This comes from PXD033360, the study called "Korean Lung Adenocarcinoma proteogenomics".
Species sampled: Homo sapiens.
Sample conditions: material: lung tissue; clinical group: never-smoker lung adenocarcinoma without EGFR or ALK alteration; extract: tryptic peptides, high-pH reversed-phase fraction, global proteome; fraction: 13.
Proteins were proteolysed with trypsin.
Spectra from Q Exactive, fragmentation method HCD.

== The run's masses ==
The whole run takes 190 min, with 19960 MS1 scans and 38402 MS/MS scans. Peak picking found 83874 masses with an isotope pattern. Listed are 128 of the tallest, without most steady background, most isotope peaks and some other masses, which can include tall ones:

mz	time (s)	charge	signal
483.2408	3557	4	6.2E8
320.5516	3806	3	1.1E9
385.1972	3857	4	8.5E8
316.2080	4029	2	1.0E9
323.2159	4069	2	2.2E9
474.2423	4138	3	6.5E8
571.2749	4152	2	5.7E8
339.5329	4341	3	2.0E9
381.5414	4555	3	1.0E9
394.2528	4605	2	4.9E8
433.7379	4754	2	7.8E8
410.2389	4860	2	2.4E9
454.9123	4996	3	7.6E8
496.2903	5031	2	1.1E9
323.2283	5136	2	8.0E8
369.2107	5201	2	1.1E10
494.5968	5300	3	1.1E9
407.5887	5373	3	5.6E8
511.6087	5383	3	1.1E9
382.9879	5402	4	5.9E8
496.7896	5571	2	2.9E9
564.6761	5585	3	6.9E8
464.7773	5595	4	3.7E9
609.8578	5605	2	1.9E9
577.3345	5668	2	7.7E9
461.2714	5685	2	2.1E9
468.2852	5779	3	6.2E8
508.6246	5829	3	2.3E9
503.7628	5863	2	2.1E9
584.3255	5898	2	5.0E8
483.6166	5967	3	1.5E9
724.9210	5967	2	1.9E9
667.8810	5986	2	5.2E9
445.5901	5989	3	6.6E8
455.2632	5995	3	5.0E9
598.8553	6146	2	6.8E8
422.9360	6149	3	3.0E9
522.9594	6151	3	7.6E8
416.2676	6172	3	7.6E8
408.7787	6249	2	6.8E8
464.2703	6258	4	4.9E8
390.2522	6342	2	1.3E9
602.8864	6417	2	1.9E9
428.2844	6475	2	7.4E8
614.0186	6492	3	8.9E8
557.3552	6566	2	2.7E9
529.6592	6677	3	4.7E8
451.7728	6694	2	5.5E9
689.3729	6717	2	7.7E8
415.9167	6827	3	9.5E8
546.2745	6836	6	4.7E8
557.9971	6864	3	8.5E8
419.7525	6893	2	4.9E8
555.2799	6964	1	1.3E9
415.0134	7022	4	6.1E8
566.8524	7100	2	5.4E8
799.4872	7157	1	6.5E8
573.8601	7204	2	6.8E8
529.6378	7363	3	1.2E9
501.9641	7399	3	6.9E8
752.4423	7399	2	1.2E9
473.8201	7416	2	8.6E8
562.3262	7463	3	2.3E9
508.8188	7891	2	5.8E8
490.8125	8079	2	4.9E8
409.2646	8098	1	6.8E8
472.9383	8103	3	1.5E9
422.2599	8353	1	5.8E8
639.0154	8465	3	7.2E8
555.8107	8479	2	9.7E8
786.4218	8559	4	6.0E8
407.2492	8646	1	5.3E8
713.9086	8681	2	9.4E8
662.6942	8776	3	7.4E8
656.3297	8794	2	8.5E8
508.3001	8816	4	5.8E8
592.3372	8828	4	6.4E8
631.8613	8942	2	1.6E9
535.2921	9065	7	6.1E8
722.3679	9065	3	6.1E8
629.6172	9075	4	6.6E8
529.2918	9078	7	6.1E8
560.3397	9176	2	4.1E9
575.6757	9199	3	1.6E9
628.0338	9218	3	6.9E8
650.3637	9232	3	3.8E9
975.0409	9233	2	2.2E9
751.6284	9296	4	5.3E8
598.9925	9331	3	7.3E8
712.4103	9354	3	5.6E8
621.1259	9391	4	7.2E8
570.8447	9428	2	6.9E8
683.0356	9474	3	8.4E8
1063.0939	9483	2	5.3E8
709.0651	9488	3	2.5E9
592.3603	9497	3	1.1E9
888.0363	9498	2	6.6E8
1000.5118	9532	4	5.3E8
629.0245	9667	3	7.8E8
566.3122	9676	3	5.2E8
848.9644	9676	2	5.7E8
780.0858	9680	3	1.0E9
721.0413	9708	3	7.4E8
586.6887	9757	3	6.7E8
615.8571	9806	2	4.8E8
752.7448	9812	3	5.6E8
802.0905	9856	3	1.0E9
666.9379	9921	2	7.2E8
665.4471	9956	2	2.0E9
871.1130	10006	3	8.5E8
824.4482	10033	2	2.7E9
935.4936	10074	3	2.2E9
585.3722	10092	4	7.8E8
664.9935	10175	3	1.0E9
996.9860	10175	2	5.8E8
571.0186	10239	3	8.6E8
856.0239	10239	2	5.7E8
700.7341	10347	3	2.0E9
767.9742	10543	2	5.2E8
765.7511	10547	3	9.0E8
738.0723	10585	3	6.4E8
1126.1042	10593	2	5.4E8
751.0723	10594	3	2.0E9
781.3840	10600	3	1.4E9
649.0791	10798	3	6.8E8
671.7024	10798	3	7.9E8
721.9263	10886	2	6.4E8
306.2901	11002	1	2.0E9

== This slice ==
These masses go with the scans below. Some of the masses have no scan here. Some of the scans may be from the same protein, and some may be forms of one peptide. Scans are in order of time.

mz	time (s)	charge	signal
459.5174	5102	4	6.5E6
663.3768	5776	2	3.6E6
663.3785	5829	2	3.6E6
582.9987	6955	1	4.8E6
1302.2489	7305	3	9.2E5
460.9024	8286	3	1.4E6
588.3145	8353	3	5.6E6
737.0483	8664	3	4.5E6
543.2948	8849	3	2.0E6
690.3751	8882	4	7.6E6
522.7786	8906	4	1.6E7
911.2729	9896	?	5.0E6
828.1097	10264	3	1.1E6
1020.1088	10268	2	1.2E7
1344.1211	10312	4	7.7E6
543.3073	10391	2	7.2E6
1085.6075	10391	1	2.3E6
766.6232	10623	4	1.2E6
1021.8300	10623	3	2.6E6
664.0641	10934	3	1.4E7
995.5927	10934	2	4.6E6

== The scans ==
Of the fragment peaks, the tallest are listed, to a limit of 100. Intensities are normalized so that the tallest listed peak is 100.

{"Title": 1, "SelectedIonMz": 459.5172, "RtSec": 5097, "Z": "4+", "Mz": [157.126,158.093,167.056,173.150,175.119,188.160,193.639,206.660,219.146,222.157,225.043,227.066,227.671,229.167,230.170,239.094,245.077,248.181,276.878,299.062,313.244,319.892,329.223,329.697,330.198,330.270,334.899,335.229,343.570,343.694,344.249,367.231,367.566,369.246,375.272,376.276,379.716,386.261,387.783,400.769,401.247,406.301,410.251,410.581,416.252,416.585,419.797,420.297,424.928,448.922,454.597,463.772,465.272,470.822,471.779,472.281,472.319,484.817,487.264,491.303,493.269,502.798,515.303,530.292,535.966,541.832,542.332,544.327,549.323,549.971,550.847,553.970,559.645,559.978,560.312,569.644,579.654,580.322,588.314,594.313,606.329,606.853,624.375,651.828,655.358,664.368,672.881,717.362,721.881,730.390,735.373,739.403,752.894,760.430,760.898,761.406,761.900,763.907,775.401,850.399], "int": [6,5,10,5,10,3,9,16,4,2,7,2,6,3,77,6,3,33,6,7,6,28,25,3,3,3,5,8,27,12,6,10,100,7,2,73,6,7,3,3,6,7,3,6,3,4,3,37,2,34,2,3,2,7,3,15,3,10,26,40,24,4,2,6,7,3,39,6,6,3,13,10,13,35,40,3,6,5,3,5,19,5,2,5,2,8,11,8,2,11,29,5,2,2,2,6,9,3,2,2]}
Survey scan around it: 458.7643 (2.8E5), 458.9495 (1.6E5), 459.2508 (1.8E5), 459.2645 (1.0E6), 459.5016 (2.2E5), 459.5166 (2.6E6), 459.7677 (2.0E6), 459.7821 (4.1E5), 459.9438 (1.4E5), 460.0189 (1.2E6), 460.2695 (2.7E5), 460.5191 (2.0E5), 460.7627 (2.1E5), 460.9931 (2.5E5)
Shortlist: {"[TMT6plex]-RIK[TMT6plex]EDEDDK[TMT6plex]": 0.99}
From: Endoplasmin (HSP90B1, P14625) (or a close relative)
Labelled peaks: y(1)+ +K[TMT6plex] 376.276, y(2)+ +D 491.303, y(3)+ +D 606.329, y(4)+ +E 735.373, y(5)+ +D 850.399, b(1)++ +[TMT6plex]-R 193.639, b(4)+++ +IK[TMT6plex]E 329.223, b(5)++ +D 550.847, b(5)+++ 367.566, b(6)+++ +E 410.581, b(7)++ +D 672.881, b(7)+++ 448.922, b(8)++ +D 730.390, b(8)+++ 487.264, y(3)-H2O+ 588.314, y(4)-H2O+ 717.362, b(3)-NH3++ 420.297, b(4)-NH3++ 484.817, b(5)-NH3++ 542.332, b(6)-NH3++ 606.853, b(7)-NH3++ 664.368, b(8)-NH3++ 721.881, internal ED-H2O 227.066, internal ED 245.077, tag ion 230.170

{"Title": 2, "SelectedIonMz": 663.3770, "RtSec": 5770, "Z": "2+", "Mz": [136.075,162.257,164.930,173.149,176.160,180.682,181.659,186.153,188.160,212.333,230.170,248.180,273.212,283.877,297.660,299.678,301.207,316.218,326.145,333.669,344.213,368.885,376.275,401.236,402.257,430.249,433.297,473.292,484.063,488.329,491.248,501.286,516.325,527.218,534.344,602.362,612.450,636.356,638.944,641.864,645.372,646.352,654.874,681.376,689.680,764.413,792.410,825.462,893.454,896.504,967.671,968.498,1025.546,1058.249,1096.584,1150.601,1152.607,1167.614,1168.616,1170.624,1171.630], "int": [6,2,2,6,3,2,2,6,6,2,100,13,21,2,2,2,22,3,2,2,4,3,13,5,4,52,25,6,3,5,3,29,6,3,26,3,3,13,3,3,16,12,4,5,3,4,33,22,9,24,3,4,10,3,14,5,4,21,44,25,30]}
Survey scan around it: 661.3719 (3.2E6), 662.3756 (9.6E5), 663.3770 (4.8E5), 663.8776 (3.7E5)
Shortlist: {"[TMT6plex]-AQ[Deamidated]AYQTGK[TMT6plex]": 0.99}
From: Endoplasmin (HSP90B1, P14625) (or a close relative)
Labelled peaks: y(1)+ +K[TMT6plex] 376.275, y(2)+ +G 433.297, y(3)+ +T 534.344, y(5)+ +YQ 825.462, y(6)+ +A 896.504, y(7)+ +Q[Deamidated] 1025.546, b(1)+ +[TMT6plex]-A 301.207, b(2)+ +Q[Deamidated] 430.249, b(3)+ +A 501.286, b(5)+ +YQ 792.410, b(6)+ +T 893.454, y(4)-NH3+ 645.372, a(1)+ 273.212, a(2)+ 402.257, a(3)+ 473.292, a(5)+ 764.413, immonium Y 136.075, tag ion 230.170

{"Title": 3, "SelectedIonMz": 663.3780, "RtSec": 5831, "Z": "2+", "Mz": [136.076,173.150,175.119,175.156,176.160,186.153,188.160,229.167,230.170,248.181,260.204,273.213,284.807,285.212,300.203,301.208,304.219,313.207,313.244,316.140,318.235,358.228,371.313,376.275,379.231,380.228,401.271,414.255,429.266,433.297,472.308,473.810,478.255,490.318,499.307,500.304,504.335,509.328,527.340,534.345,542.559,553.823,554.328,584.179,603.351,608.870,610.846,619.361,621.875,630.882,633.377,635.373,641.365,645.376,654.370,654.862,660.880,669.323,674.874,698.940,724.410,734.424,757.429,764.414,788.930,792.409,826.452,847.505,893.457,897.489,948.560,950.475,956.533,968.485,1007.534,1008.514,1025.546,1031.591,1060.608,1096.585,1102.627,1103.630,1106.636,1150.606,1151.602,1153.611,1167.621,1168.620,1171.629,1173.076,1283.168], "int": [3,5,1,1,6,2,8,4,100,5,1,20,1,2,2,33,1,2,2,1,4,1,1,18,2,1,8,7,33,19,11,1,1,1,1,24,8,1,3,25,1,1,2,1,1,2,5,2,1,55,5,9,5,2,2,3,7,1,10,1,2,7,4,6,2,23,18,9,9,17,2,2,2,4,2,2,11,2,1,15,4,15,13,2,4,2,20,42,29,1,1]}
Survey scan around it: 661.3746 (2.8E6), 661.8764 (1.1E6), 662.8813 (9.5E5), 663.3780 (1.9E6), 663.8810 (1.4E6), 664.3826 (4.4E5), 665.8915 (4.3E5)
The same precursor as scan 2. A modification may sit on another residue here, which would move the fragments between the two sites. Shared peaks include scan 2's b(1)+, b(5)+, b(6)+, y(1)+, y(2)+, y(3)+ and y(7)+.
Shortlist: {"[TMT6plex]-AQAYQ[Deamidated]TGK[TMT6plex]": 0.98}
From: Endoplasmin (HSP90B1, P14625) (or a close relative)
Labelled peaks: y(1)+ +K[TMT6plex] 376.275, y(2)+ +G 433.297, y(3)+ +T 534.345, y(5)+ +YQ[Deamidated] 826.452, y(6)+ +A 897.489, y(7)+ +Q 1025.546, b(1)+ +[TMT6plex]-A 301.208, b(2)+ +Q 429.266, b(3)+ +A 500.304, b(5)+ +YQ[Deamidated] 792.409, b(6)+ +T 893.457, b(7)+ +G 950.475, y(4)-H2O+ 645.376, y(7)-H2O+ 1007.534, y(7)-NH3+ 1008.514, a(1)+ 273.213, a(2)+ 401.271, a(3)+ 472.308, a(5)+ 764.414, precursor-H2O++ 654.370, precursor-NH3++ 654.862, immonium Y 136.076, tag ion 230.170

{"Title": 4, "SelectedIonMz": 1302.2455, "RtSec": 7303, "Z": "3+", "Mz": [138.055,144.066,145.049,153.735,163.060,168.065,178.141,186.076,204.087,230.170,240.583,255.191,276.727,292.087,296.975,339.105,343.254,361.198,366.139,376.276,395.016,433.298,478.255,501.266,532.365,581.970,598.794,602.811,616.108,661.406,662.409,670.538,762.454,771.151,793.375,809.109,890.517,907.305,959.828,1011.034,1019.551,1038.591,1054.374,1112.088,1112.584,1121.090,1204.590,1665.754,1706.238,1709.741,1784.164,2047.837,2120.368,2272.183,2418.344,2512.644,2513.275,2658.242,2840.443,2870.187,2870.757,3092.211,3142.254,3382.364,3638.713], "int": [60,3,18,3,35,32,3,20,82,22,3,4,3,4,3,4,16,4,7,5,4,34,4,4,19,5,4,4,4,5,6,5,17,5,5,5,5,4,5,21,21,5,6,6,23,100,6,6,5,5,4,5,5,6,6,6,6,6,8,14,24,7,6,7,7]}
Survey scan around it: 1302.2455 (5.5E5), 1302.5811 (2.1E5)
Shortlist: {"[TMT6plex]-LTN[Glycan:HexNAc2Hex9]NSNQFQTEVGK[TMT6plex] selected as M+2": 0.90}
From: Integrin beta-2 (ITGB2, P05107)
Labelled peaks: y(1)+ +K[TMT6plex] 376.276, y(2)+ +G 433.298, y(3)+ +V 532.365, y(4)+ +E 661.406, y(5)+ +T 762.454, y(6)+ +Q 890.517, b(1)+ +[TMT6plex]-L 343.254, HexNAc fragment 138.055, HexNAc fragment 144.066, HexNAc-2H2O 168.065, HexNAc-H2O 186.076, HexNAc 204.087, HexHexNAc 366.139, Y0++ 1019.551, Y1++ 1121.090, tag ion 230.170, y(4)+ isotope 662.409

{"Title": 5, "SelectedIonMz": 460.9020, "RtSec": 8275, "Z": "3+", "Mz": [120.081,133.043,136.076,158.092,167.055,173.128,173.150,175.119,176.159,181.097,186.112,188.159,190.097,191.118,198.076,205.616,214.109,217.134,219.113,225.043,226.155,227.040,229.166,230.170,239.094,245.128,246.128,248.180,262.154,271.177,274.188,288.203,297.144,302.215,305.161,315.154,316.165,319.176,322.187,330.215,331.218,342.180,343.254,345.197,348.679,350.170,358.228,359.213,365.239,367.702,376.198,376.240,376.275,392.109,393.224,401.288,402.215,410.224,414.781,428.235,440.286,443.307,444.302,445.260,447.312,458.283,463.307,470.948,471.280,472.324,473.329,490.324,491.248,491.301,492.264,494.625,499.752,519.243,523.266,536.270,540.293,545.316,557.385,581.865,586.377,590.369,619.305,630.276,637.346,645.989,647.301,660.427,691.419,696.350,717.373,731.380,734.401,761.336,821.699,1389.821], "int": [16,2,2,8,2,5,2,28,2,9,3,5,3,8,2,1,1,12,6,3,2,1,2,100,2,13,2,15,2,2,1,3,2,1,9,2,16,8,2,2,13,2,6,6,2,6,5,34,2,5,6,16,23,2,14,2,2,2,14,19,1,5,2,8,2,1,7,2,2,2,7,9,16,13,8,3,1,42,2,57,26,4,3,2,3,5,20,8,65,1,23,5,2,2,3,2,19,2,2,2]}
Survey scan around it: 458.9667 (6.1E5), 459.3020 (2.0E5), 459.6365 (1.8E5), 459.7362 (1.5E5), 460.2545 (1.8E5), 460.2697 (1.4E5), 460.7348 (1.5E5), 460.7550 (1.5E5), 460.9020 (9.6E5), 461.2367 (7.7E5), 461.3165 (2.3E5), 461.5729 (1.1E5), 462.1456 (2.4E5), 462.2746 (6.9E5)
Shortlist: {"[TMT6plex]-EC[Carbamidomethyl]QPPFAFR": 0.99}
From: Integrin beta-2 (ITGB2, P05107)
Labelled peaks: y(1)+ +R 175.119, y(2)+ +F 322.187, y(3)+ +A 393.224, y(4)+ +F 540.293, y(5)+ +P 637.346, y(5)++ 319.176, y(6)+ +P 734.401, y(6)++ 367.702, b(1)+ +[TMT6plex]-E 359.213, b(2)+ +C[Carbamidomethyl] 519.243, b(3)+ +Q 647.301, y(1)-NH3+ 158.092, y(2)-NH3+ 305.161, y(3)-NH3+ 376.198, y(4)-NH3+ 523.266, y(6)-NH3+ 717.373, b(3)-NH3+ 630.276, a(1)+ 331.218, a(2)+ 491.248, a(3)+ 619.305, internal FA-CO 191.118, internal PF-CO 217.134, internal FA 219.113, internal PF 245.128, internal PFA 316.165, internal PPF 342.180, immonium F 120.081, immonium C(cam) 133.043, tag ion 230.170

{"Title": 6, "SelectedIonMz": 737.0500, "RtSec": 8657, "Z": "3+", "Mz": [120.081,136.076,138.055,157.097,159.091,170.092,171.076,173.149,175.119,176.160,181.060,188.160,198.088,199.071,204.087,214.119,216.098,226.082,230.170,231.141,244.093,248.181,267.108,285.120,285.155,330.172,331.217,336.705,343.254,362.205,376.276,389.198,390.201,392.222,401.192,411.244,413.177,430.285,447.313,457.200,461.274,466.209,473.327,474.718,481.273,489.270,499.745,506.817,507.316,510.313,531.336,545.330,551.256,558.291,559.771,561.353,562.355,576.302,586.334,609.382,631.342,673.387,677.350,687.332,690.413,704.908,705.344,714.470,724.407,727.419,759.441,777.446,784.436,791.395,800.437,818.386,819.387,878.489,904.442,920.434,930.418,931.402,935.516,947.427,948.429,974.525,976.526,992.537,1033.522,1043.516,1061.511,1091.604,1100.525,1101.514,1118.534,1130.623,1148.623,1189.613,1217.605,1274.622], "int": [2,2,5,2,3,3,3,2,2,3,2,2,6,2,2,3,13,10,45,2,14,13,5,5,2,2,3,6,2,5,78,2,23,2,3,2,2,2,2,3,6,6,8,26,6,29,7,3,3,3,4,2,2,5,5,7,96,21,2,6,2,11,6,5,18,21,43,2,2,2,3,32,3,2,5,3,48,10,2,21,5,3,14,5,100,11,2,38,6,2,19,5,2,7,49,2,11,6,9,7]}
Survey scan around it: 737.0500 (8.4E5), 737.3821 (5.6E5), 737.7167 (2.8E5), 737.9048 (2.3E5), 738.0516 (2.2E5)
Shortlist: {"[TMT6plex]-C[Carbamidomethyl]VSENELGVGGTSQWK[TMT6plex]": 0.99}
From: Protein transport protein Sec23B (SEC23B, Q15437)
Labelled peaks: y(1)+ +K[TMT6plex] 376.276, y(2)+ +W 562.355, y(3)+ +Q 690.413, y(4)+ +S 777.446, y(5)+ +T 878.489, y(6)+ +G 935.516, y(7)+ +G 992.537, y(8)+ +V 1091.604, y(9)+ +G 1148.623, b(1)+ +[TMT6plex]-C[Carbamidomethyl] 390.201, b(2)+ +V 489.270, b(3)+ +S 576.302, b(4)+ +E 705.344, b(5)+ +N 819.387, b(6)+ +E 948.429, b(7)+ +L 1061.511, b(8)+ +G 1118.534, b(9)+ +V 1217.605, b(10)+ +G 1274.622, y(2)-NH3+ 545.330, y(3)-NH3+ 673.387, y(4)-H2O+ 759.441, y(7)-H2O+ 974.525, y(9)-H2O+ 1130.623, b(3)-H2O+ 558.291, b(4)-H2O+ 687.332, b(6)-H2O+ 930.418, b(6)-NH3+ 931.402, b(8)-H2O+ 1100.525, b(8)-NH3+ 1101.514, a(1)+ 362.205, a(2)+ 461.274, a(4)+ 677.350, a(5)+ 791.395, a(6)+ 920.434, a(7)+ 1033.522, a(9)+ 1189.613, internal GV 157.097, internal SQ-H2O 198.088, internal GVG 214.119, internal SQ 216.098, internal EN-H2O 226.082, internal EN 244.093, immonium W 159.091, tag ion 230.170

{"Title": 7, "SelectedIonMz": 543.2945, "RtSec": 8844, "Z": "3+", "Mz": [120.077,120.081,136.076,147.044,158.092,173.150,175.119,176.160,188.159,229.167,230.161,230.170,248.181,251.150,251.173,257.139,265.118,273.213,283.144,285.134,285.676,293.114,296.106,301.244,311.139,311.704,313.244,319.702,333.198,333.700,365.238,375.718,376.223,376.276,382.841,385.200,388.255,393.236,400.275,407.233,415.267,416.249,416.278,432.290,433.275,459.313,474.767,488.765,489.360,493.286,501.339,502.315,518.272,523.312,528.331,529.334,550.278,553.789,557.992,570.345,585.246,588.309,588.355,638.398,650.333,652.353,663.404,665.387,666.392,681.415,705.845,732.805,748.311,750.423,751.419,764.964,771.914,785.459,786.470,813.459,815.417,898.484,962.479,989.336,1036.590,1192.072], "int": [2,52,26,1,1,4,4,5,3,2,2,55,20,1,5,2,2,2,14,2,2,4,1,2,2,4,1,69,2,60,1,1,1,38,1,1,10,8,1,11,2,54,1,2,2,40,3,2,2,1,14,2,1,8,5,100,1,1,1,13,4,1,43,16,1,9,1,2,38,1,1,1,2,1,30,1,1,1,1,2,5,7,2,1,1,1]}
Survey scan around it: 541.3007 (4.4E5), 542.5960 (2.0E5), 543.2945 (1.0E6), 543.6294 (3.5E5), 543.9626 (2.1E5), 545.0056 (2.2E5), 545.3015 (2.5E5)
Shortlist: {"[TMT6plex]-WLHFYEM[Oxidation]K[TMT6plex]": 0.99}
From: Ester hydrolase C11orf54 (C11orf54, Q9H0W9)
Labelled peaks: y(1)+ +K[TMT6plex] 376.276, y(2)+ +M[Oxidation] 523.312, y(3)+ +E 652.353, y(4)+ +Y 815.417, y(5)+ +F 962.479, y(6)++ +H 550.278, b(1)+ +[TMT6plex]-W 416.249, b(2)+ +L 529.334, b(3)+ +H 666.392, b(3)++ 333.700, b(4)+ +F 813.459, b(4)++ 407.233, b(5)++ +Y 488.765, y(2)-CH4SO+ 459.313, y(3)-CH4SO+ 588.355, y(4)-CH4SO+ 751.419, y(5)-CH4SO+ 898.484, a(1)+ 388.255, a(2)+ 501.339, a(3)+ 638.398, internal LH 251.150, internal HF-CO 257.139, internal YE-CO 265.118, internal FY-CO 283.144, internal HF 285.134, internal YE 293.114, internal FY 311.139, immonium F 120.081, immonium Y 136.076, tag ion 230.170

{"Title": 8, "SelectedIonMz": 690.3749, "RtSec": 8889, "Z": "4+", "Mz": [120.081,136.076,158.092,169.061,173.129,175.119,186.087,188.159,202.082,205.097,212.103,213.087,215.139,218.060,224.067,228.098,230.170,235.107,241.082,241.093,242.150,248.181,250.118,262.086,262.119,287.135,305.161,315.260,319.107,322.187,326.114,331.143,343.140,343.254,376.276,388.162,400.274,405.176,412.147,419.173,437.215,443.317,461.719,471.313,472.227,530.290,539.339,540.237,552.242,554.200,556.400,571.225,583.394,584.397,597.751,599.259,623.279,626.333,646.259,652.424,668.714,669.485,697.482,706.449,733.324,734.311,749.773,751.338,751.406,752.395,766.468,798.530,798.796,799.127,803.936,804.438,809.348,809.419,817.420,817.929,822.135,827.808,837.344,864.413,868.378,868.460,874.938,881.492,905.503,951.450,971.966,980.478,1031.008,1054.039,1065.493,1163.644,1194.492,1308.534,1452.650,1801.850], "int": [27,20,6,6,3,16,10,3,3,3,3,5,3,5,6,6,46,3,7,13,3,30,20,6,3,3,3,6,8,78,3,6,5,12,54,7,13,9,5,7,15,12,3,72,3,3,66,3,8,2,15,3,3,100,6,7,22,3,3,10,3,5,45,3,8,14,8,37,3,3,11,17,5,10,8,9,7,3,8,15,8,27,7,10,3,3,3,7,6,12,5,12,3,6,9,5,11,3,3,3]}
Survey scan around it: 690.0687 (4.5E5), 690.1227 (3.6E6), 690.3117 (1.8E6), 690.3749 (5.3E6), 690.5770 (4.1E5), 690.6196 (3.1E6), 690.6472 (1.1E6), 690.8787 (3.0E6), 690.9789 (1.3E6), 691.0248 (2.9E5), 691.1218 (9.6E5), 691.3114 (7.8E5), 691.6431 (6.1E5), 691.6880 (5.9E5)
Shortlist: {"[TMT6plex]-LGAILTPNDGRC[Carbamidomethyl]HLEDNLYK[TMT6plex] selected as M+1": 0.99}
From: Integrin beta-2 (ITGB2, P05107)
Labelled peaks: y(1)+ +K[TMT6plex] 376.276, y(2)+ +Y 539.339, y(3)+ +L 652.424, y(4)+ +N 766.468, y(5)+ +D 881.492, y(11)++ 817.420, y(12)++ +D 874.938, y(14)++ +PN 980.478, y(15)++ +T 1031.008, b(1)+ +[TMT6plex]-L 343.254, b(2)+ +G 400.274, b(3)+ +A 471.313, b(4)+ +I 584.397, b(5)+ +L 697.482, b(6)+ +T 798.530, b(13)++ 817.929, b(15)+++ +LE 626.333, y(14)-NH3++ 971.966, b(13)-NH3++ 809.419, a(1)+ 315.260, a(3)+ 443.317, a(4)+ 556.400, a(5)+ 669.485, internal PN 212.103, internal LT 215.139, internal GAI 242.150, immonium Y 136.076, tag ion 230.170

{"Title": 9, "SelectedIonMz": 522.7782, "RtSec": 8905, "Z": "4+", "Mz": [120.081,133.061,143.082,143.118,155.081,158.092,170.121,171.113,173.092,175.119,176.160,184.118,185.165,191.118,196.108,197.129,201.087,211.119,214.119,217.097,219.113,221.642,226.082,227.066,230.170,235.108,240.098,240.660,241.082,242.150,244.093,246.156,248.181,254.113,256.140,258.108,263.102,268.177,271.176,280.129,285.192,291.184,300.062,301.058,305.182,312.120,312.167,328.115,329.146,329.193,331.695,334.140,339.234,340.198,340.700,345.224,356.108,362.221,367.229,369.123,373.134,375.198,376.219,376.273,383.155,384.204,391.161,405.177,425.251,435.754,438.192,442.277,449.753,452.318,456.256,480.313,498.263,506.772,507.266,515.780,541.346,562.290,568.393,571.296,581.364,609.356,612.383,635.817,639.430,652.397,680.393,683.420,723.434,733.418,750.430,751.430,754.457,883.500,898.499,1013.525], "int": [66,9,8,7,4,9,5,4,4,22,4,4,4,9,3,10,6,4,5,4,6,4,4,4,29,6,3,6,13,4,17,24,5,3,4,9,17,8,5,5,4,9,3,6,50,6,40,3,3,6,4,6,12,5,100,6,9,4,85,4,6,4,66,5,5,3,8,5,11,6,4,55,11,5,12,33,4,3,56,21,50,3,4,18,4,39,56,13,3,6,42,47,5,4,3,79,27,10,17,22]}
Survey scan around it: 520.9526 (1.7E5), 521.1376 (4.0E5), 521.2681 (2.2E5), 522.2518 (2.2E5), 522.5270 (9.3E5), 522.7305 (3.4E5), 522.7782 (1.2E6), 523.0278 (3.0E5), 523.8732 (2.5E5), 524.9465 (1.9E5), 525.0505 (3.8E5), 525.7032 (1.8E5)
Shortlist: {"[TMT6plex]-HIEAAFDQEAAAVLM[Oxidation]AR": 0.90}
From: Protein transport protein Sec23B (SEC23B, Q15437)
Labelled peaks: y(1)+ +R 175.119, y(2)+ +A 246.156, b(1)+ +[TMT6plex]-H 367.229, b(1)++ 184.118, b(2)+ +I 480.313, b(2)++ 240.660, b(3)+ +E 609.356, b(3)++ 305.182, b(4)+ +A 680.393, b(4)++ 340.700, b(5)+ +A 751.430, b(5)++ 376.219, b(6)+ +F 898.499, b(6)++ 449.753, b(7)+ +D 1013.525, b(7)++ 507.266, b(8)++ +Q 571.296, b(9)++ +E 635.817, y(1)-NH3+ 158.092, y(3)-CH4SO+ 329.193, y(4)-CH4SO+ 442.277, y(5)-CH4SO+ 541.346, y(6)-CH4SO+ 612.383, y(7)-CH4SO+ 683.420, y(8)-CH4SO+ 754.457, y(9)-CH4SO+ 883.500, b(4)-H2O++ 331.695, b(5)-H2O+ 733.418, b(7)-H2O++ 498.263, b(8)-H2O++ 562.290, a(1)+ 339.234, a(2)+ 452.318, a(3)+ 581.364, a(4)+ 652.397, a(5)+ 723.434, precursor-CH4SO++++ 506.772, internal AA 143.082, internal AV-CO 143.118, internal AV 171.113, internal EA-CO 173.092, internal AF-CO 191.118, internal EA 201.087, internal AAA 214.119, internal AF 219.113, internal FD-CO 235.108, internal QE-H2O 240.098, internal AAV 242.150, internal DQ 244.093, internal QE 258.108, internal FD 263.102, internal QEA 329.146, internal AFD 334.140, internal DQE 373.134, internal FDQ 391.161, internal AAFD 405.177, immonium F 120.081, tag ion 230.170

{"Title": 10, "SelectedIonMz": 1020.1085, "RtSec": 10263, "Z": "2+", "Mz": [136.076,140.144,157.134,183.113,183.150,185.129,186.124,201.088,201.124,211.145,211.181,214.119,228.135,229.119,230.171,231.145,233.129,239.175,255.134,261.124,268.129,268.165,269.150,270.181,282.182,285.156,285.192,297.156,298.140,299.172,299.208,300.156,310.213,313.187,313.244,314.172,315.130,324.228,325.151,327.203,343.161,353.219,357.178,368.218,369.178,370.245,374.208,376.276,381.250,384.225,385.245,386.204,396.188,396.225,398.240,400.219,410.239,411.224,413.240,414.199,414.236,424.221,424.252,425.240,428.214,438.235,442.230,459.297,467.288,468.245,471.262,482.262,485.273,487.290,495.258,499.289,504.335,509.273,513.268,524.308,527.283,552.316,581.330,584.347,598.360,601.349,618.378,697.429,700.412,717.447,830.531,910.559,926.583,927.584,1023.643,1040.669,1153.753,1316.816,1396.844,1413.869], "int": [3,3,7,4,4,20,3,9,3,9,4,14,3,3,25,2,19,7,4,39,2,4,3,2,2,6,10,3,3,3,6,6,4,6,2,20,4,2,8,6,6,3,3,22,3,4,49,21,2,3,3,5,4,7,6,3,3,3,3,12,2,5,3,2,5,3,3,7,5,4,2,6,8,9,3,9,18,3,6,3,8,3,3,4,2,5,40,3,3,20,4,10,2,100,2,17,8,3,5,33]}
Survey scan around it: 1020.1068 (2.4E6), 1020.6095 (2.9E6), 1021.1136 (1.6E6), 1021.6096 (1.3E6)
Shortlist: {"IAEVGGVPYLLPLVNQK[TMT6plex]": 0.99}
From: Ester hydrolase C11orf54 (C11orf54, Q9H0W9)
Labelled peaks: y(1)+ +K[TMT6plex] 376.276, y(2)+ +Q 504.335, y(3)+ +N 618.378, y(4)+ +V 717.447, y(5)+ +L 830.531, y(6)+ +P 927.584, y(7)+ +L 1040.669, y(8)+ +L 1153.753, y(9)+ +Y 1316.816, y(10)+ +P 1413.869, b(2)+ +IA 185.129, b(3)+ +E 314.172, b(4)+ +V 413.240, b(6)+ +GG 527.283, y(3)-NH3+ 601.349, y(6)-NH3+ 910.559, y(7)-NH3+ 1023.643, y(10)-NH3+ 1396.844, b(6)-H2O+ 509.273, a(2)+ 157.134, a(4)+ 385.245, a(6)+ 499.289, internal LP-CO 183.150, internal VN-CO 186.124, internal AE 201.088, internal EV-CO 201.124, internal LP 211.145, internal VN 214.119, internal EV 229.119, internal PY-CO 233.129, internal PY 261.124, internal AEV 300.156, internal PLV 310.213, internal VGGV 313.187, internal LLP 324.228, internal LVN 327.203, internal EVGG 343.161, internal AEVG 357.178, internal PYL 374.208, internal PYLL 487.290, internal PLVNQ 552.316, internal PYLLP 584.347, internal PYLLPL 697.429, immonium Y 136.076, tag ion 230.171

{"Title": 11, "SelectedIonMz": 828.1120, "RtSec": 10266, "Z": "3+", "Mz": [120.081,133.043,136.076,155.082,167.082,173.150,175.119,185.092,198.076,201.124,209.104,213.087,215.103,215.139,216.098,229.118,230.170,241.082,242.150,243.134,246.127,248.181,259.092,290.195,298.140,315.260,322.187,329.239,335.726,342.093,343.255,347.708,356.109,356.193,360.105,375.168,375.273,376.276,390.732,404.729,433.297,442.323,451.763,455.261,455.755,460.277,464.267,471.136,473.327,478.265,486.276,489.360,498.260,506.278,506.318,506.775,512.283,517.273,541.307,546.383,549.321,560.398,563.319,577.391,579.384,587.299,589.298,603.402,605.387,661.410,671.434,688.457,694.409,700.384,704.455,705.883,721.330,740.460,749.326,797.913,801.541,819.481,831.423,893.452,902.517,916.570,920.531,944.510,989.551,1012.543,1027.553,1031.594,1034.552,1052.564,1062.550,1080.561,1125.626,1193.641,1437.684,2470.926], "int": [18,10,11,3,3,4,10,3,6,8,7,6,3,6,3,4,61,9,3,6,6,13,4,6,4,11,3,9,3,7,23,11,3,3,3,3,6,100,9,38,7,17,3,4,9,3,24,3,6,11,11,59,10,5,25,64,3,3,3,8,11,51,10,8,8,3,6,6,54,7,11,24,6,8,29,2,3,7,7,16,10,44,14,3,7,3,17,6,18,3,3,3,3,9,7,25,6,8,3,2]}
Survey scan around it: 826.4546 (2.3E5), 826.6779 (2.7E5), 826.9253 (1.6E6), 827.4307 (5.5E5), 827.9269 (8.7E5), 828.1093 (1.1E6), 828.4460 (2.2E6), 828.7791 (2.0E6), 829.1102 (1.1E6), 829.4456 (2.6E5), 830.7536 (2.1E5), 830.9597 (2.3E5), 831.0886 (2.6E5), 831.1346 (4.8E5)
Shortlist: {"[TMT6plex]-LYVVDTC[Carbamidomethyl]LEEDDLQALK[TMT6plex]": 0.99}
From: Protein transport protein Sec23B (SEC23B, Q15437)
Labelled peaks: y(1)+ +K[TMT6plex] 376.276, y(2)+ +L 489.360, y(3)+ +A 560.398, y(4)+ +Q 688.457, y(5)+ +L 801.541, y(6)+ +D 916.570, y(7)+ +D 1031.594, b(1)+ +[TMT6plex]-L 343.255, b(2)+ +Y 506.318, b(3)+ +V 605.387, b(4)+ +V 704.455, b(5)+ +D 819.481, b(6)+ +T 920.531, b(7)+ +C[Carbamidomethyl] 1080.561, b(8)+ +L 1193.641, y(4)-NH3+ 671.434, b(6)-H2O+ 902.517, b(7)-H2O+ 1062.550, a(1)+ 315.260, a(3)+ 577.391, a(7)+ 1052.564, internal DL-CO 201.124, internal VD 215.103, internal LE-CO 215.139, internal DL 229.118, internal EE-H2O 241.082, internal LQ 242.150, internal LE 243.134, internal EE 259.092, internal EDD-H2O 342.093, internal EDD 360.105, internal TC[Carbamidomethyl]L 375.168, immonium C(cam) 133.043, immonium Y 136.076, tag ion 230.170

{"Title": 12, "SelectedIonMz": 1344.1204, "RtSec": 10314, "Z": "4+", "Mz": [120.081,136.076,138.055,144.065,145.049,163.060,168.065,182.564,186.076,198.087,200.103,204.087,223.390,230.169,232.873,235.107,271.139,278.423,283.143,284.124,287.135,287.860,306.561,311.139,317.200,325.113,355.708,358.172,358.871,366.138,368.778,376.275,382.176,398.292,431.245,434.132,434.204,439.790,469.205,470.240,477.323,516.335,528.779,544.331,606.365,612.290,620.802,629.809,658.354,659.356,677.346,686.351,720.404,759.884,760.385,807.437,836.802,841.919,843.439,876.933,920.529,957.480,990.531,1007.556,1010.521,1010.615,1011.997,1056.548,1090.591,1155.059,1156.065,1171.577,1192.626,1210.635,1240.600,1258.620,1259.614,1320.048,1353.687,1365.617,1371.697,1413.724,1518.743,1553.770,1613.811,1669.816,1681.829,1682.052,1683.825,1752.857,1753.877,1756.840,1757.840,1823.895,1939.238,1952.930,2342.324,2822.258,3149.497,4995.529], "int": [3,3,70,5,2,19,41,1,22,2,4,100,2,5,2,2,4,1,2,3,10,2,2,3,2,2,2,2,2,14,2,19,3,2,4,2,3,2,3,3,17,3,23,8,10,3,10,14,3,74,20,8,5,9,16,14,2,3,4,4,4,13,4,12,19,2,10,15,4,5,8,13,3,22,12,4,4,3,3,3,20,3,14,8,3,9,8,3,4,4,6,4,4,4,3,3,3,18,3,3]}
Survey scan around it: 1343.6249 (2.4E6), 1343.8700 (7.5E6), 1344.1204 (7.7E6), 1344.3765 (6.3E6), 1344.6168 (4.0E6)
Shortlist: unidentified

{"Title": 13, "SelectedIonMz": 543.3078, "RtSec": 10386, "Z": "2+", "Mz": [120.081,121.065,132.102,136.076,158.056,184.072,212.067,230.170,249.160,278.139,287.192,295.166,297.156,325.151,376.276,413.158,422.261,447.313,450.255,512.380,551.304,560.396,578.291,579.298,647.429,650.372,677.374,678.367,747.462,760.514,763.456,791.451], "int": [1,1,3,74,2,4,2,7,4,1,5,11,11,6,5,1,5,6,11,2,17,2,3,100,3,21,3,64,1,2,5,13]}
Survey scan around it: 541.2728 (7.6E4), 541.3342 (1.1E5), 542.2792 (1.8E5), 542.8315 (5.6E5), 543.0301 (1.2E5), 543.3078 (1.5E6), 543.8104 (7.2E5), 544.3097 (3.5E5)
Shortlist: {"[TMT6plex]-GYEVIYL": 0.99}
From: Endoplasmin (HSP90B1, P14625) (or a close relative)
Labelled peaks: y(1)+ +L 132.102, y(2)+ +Y 295.166, b(1)+ +[TMT6plex]-G 287.192, b(2)+ +Y 450.255, b(3)+ +E 579.298, b(4)+ +V 678.367, b(5)+ +I 791.451, a(2)+ 422.261, a(3)+ 551.304, a(4)+ 650.372, a(5)+ 763.456, immonium Y 136.076, tag ion 230.170

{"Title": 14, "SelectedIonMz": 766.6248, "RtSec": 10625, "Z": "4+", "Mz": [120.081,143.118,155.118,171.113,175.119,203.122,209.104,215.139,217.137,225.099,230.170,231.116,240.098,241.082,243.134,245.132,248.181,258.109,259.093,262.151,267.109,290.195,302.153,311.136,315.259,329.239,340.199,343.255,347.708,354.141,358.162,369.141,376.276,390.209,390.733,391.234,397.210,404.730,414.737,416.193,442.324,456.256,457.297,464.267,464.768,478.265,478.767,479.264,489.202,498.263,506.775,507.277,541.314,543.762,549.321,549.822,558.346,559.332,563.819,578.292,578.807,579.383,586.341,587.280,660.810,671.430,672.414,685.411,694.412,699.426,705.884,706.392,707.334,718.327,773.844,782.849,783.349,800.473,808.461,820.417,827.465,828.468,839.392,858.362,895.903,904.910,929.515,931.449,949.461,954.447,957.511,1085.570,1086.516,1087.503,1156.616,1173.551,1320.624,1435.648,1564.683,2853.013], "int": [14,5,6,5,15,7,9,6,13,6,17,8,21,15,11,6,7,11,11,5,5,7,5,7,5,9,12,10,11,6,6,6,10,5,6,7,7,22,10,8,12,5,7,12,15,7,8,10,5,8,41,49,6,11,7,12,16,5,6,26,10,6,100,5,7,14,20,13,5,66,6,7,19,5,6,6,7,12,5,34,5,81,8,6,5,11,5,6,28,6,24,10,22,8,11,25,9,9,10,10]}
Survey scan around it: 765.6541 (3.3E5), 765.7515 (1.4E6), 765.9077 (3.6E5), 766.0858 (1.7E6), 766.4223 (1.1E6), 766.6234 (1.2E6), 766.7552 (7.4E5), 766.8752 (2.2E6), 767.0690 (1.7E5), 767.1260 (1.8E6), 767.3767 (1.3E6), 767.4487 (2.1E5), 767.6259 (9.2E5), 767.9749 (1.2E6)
Shortlist: {"[TMT6plex]-IGGELEEQAVMLEDFSHELESTQSR": 0.99}
From: Syntaxin-6 (STX6, O43752)
Labelled peaks: y(1)+ +R 175.119, y(2)+ +S 262.151, y(3)+ +Q 390.209, y(5)+ +ST 578.292, y(6)+ +E 707.334, y(7)+ +L 820.417, y(8)+ +E 949.461, y(9)+ +H 1086.516, y(9)++ 543.762, y(10)+ +S 1173.551, y(10)++ 587.280, y(11)+ +F 1320.624, y(11)++ 660.810, y(12)+ +D 1435.648, y(12)++ 718.327, y(13)+ +E 1564.683, y(13)++ 782.849, y(14)++ +L 839.392, y(15)++ +M 904.910, y(16)++ +V 954.447, b(1)+ +[TMT6plex]-I 343.255, b(3)+ +GG 457.297, b(4)+ +E 586.341, b(5)+ +L 699.426, b(6)+ +E 828.468, b(7)+ +E 957.511, b(8)+ +Q 1085.570, b(9)+ +A 1156.616, y(8)-H2O+ 931.449, y(13)-H2O++ 773.844, y(15)-H2O++ 895.903, a(1)+ 315.259, a(4)+ 558.346, a(5)+ 671.430, a(6)+ 800.473, a(7)+ 929.515, internal AV-CO 143.118, internal AV 171.113, internal VM-CO 203.122, internal EL-CO 215.139, internal ML-CO 217.137, internal SH 225.099, internal VM 231.116, internal EQ-H2O 240.098, internal EE-H2O 241.082, internal EL 243.134, internal ML 245.132, internal EQ 258.109, internal EE 259.093, internal HE 267.109, internal AVM 302.153, internal SHE 354.141, internal LED 358.162, internal MLED 489.202, immonium F 120.081, tag ion 230.170, y(13)++ isotope 783.349

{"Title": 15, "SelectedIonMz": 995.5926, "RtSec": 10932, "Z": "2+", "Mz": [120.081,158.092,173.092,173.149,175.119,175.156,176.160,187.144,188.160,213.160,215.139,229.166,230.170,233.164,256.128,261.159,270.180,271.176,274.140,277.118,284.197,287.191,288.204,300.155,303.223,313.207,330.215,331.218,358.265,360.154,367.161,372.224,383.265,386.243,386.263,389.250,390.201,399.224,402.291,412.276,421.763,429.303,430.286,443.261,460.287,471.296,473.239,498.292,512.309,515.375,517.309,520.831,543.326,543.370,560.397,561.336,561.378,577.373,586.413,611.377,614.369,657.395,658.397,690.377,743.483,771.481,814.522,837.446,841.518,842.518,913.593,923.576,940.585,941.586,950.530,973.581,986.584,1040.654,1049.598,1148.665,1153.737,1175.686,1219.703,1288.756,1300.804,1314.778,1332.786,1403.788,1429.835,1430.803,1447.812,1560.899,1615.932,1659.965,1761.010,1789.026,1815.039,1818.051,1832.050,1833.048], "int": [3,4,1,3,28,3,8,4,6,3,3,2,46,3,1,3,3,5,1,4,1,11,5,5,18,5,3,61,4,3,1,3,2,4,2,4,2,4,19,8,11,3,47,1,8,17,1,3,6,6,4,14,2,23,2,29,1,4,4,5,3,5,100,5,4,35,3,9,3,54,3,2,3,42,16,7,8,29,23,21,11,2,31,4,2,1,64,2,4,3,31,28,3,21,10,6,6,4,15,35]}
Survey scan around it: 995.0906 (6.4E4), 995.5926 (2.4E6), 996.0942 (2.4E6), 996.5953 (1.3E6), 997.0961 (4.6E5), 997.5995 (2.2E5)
Shortlist: {"[TMT6plex]-TVLDLAVVLFETATLR": 0.99}
From: Endoplasmin (HSP90B1, P14625)
Labelled peaks: y(1)+ +R 175.119, y(2)+ +L 288.204, y(3)+ +T 389.250, y(4)+ +A 460.287, y(5)+ +T 561.336, y(6)+ +E 690.377, y(7)+ +F 837.446, y(8)+ +L 950.530, y(9)+ +V 1049.598, y(10)+ +V 1148.665, y(11)+ +A 1219.703, y(12)+ +L 1332.786, y(13)+ +D 1447.812, y(14)+ +L 1560.899, y(15)+ +V 1659.965, b(1)+ +[TMT6plex]-T 331.218, b(2)+ +V 430.286, b(3)+ +L 543.370, b(4)+ +D 658.397, b(5)+ +L 771.481, b(6)+ +A 842.518, b(7)+ +V 941.586, b(8)+ +V 1040.654, b(9)+ +L 1153.737, b(10)+ +F 1300.804, y(1)-NH3+ 158.092, y(2)-NH3+ 271.176, y(3)-NH3+ 372.224, y(4)-NH3+ 443.261, y(5)-H2O+ 543.326, y(12)-H2O+ 1314.778, b(2)-H2O+ 412.276, b(7)-H2O+ 923.576, a(1)+ 303.223, a(2)+ 402.291, a(3)+ 515.375, a(5)+ 743.483, a(6)+ 814.522, a(7)+ 913.593, precursor-H2O++ 986.584, internal TA 173.092, internal TL-CO 187.144, internal VL 213.160, internal TL 215.139, internal LF-CO 233.164, internal TAT-H2O 256.128, internal LF 261.159, internal AVV 270.180, internal TAT 274.140, internal FE 277.118, internal LAV 284.197, internal DLA 300.155, internal LAVV 383.265, internal LFE 390.201, internal DLAV 399.224, immonium F 120.081, tag ion 230.170

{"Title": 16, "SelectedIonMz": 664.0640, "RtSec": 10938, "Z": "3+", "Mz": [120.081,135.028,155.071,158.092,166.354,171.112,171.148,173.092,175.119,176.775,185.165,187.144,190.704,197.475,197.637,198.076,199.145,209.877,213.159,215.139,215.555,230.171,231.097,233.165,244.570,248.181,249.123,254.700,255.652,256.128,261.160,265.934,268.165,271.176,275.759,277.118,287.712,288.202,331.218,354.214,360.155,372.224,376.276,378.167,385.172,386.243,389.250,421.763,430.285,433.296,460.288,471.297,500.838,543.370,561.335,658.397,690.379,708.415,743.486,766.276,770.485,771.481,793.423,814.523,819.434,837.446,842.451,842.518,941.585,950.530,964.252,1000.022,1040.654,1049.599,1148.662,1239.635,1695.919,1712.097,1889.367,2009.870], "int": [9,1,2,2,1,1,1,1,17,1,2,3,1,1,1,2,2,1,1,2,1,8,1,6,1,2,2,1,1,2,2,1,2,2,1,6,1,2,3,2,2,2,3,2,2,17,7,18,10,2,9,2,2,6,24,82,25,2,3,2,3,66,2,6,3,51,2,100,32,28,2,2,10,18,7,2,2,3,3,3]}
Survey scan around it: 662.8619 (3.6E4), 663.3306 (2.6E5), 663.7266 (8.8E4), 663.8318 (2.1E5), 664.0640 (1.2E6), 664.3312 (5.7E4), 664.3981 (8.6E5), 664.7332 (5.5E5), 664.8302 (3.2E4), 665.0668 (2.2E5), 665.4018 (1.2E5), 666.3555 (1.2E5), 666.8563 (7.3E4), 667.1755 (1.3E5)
The same neutral mass as scan 15, in a different charge state and at about the same time. Shared peaks include scan 15's y(3)+, y(4)+, y(5)+, y(6)+, y(7)+, y(8)+, y(9)+ and y(10)+.
Shortlist: {"[TMT6plex]-TVLDLAVVLFETATLR": 0.99}
From: Endoplasmin (HSP90B1, P14625)
Labelled peaks: y(1)+ +R 175.119, y(2)+ +L 288.202, y(3)+ +T 389.250, y(4)+ +A 460.288, y(5)+ +T 561.335, y(6)+ +E 690.379, y(7)+ +F 837.446, y(8)+ +L 950.530, y(9)+ +V 1049.599, y(10)+ +V 1148.662, b(1)+ +[TMT6plex]-T 331.218, b(2)+ +V 430.285, b(3)+ +L 543.370, b(4)+ +D 658.397, b(5)+ +L 771.481, b(6)+ +A 842.518, b(7)+ +V 941.585, b(8)+ +V 1040.654, y(1)-NH3+ 158.092, y(2)-NH3+ 271.176, y(3)-NH3+ 372.224, y(7)-H2O+ 819.434, a(5)+ 743.486, a(6)+ 814.523, internal AV 171.112, internal VV-CO 171.148, internal TA 173.092, internal VL-CO 185.165, internal TL-CO 187.144, internal VV 199.145, internal VL 213.159, internal TL 215.139, internal ET 231.097, internal LF-CO 233.165, internal FE-CO 249.123, internal LF 261.160, internal FE 277.118, internal FET-H2O 360.155, internal FET 378.167, immonium F 120.081, tag ion 230.171

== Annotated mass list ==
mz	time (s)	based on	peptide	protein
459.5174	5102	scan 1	[TMT6plex]-RIK[TMT6plex]EDEDDK[TMT6plex]	HSP90B1 (or a close relative)
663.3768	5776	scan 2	[TMT6plex]-AQ[Deamidated]AYQTGK[TMT6plex]	HSP90B1 (or a close relative)
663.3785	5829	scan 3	[TMT6plex]-AQAYQ[Deamidated]TGK[TMT6plex]	HSP90B1 (or a close relative)
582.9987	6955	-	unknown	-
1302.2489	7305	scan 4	[TMT6plex]-LTN[Glycan:HexNAc2Hex9]NSNQFQTEVGK[TMT6plex] selected as M+2	ITGB2
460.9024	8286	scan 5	[TMT6plex]-EC[Carbamidomethyl]QPPFAFR	ITGB2
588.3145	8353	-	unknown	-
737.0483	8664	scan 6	[TMT6plex]-C[Carbamidomethyl]VSENELGVGGTSQWK[TMT6plex]	SEC23B
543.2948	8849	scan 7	[TMT6plex]-WLHFYEM[Oxidation]K[TMT6plex]	C11orf54
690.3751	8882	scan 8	[TMT6plex]-LGAILTPNDGRC[Carbamidomethyl]HLEDNLYK[TMT6plex] selected as M+1	ITGB2
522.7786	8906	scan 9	[TMT6plex]-HIEAAFDQEAAAVLM[Oxidation]AR	SEC23B
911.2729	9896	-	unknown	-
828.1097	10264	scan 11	[TMT6plex]-LYVVDTC[Carbamidomethyl]LEEDDLQALK[TMT6plex]	SEC23B
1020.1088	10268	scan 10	IAEVGGVPYLLPLVNQK[TMT6plex]	C11orf54
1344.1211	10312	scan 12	unknown	-
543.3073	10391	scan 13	[TMT6plex]-GYEVIYL	HSP90B1 (or a close relative)
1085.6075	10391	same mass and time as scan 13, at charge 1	[TMT6plex]-GYEVIYL	HSP90B1 (or a close relative)
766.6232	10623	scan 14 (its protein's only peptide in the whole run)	[TMT6plex]-IGGELEEQAVMLEDFSHELESTQSR	STX6 (rests on one peptide)
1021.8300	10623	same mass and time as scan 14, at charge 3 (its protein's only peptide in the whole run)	[TMT6plex]-IGGELEEQAVMLEDFSHELESTQSR	STX6 (rests on one peptide)
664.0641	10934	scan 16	[TMT6plex]-TVLDLAVVLFETATLR	HSP90B1
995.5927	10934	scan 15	[TMT6plex]-TVLDLAVVLFETATLR	HSP90B1

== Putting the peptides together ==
- Scans 1, 2, 3, 13, 15 and 16: 4 peptides of Endoplasmin (HSP90B1, P14625). These scans cover residues 562-568, 664-671 and 700-724 of its 803 residues. 3 of the peptides could also come from a close relative.
- Scans 4, 5 and 8: 3 peptides of Integrin beta-2 (ITGB2, P05107). These scans cover residues 197-205, 210-223 and 275-294 of its 769 residues.
- Scans 6, 9 and 11: 3 peptides of Protein transport protein Sec23B (SEC23B, Q15437). These scans cover residues 132-148, 434-449 and 514-530 of its 767 residues.
- Scans 7 and 10: 2 peptides of Ester hydrolase C11orf54 (C11orf54, Q9H0W9). These scans cover residues 59-75 and 237-244 of its 315 residues.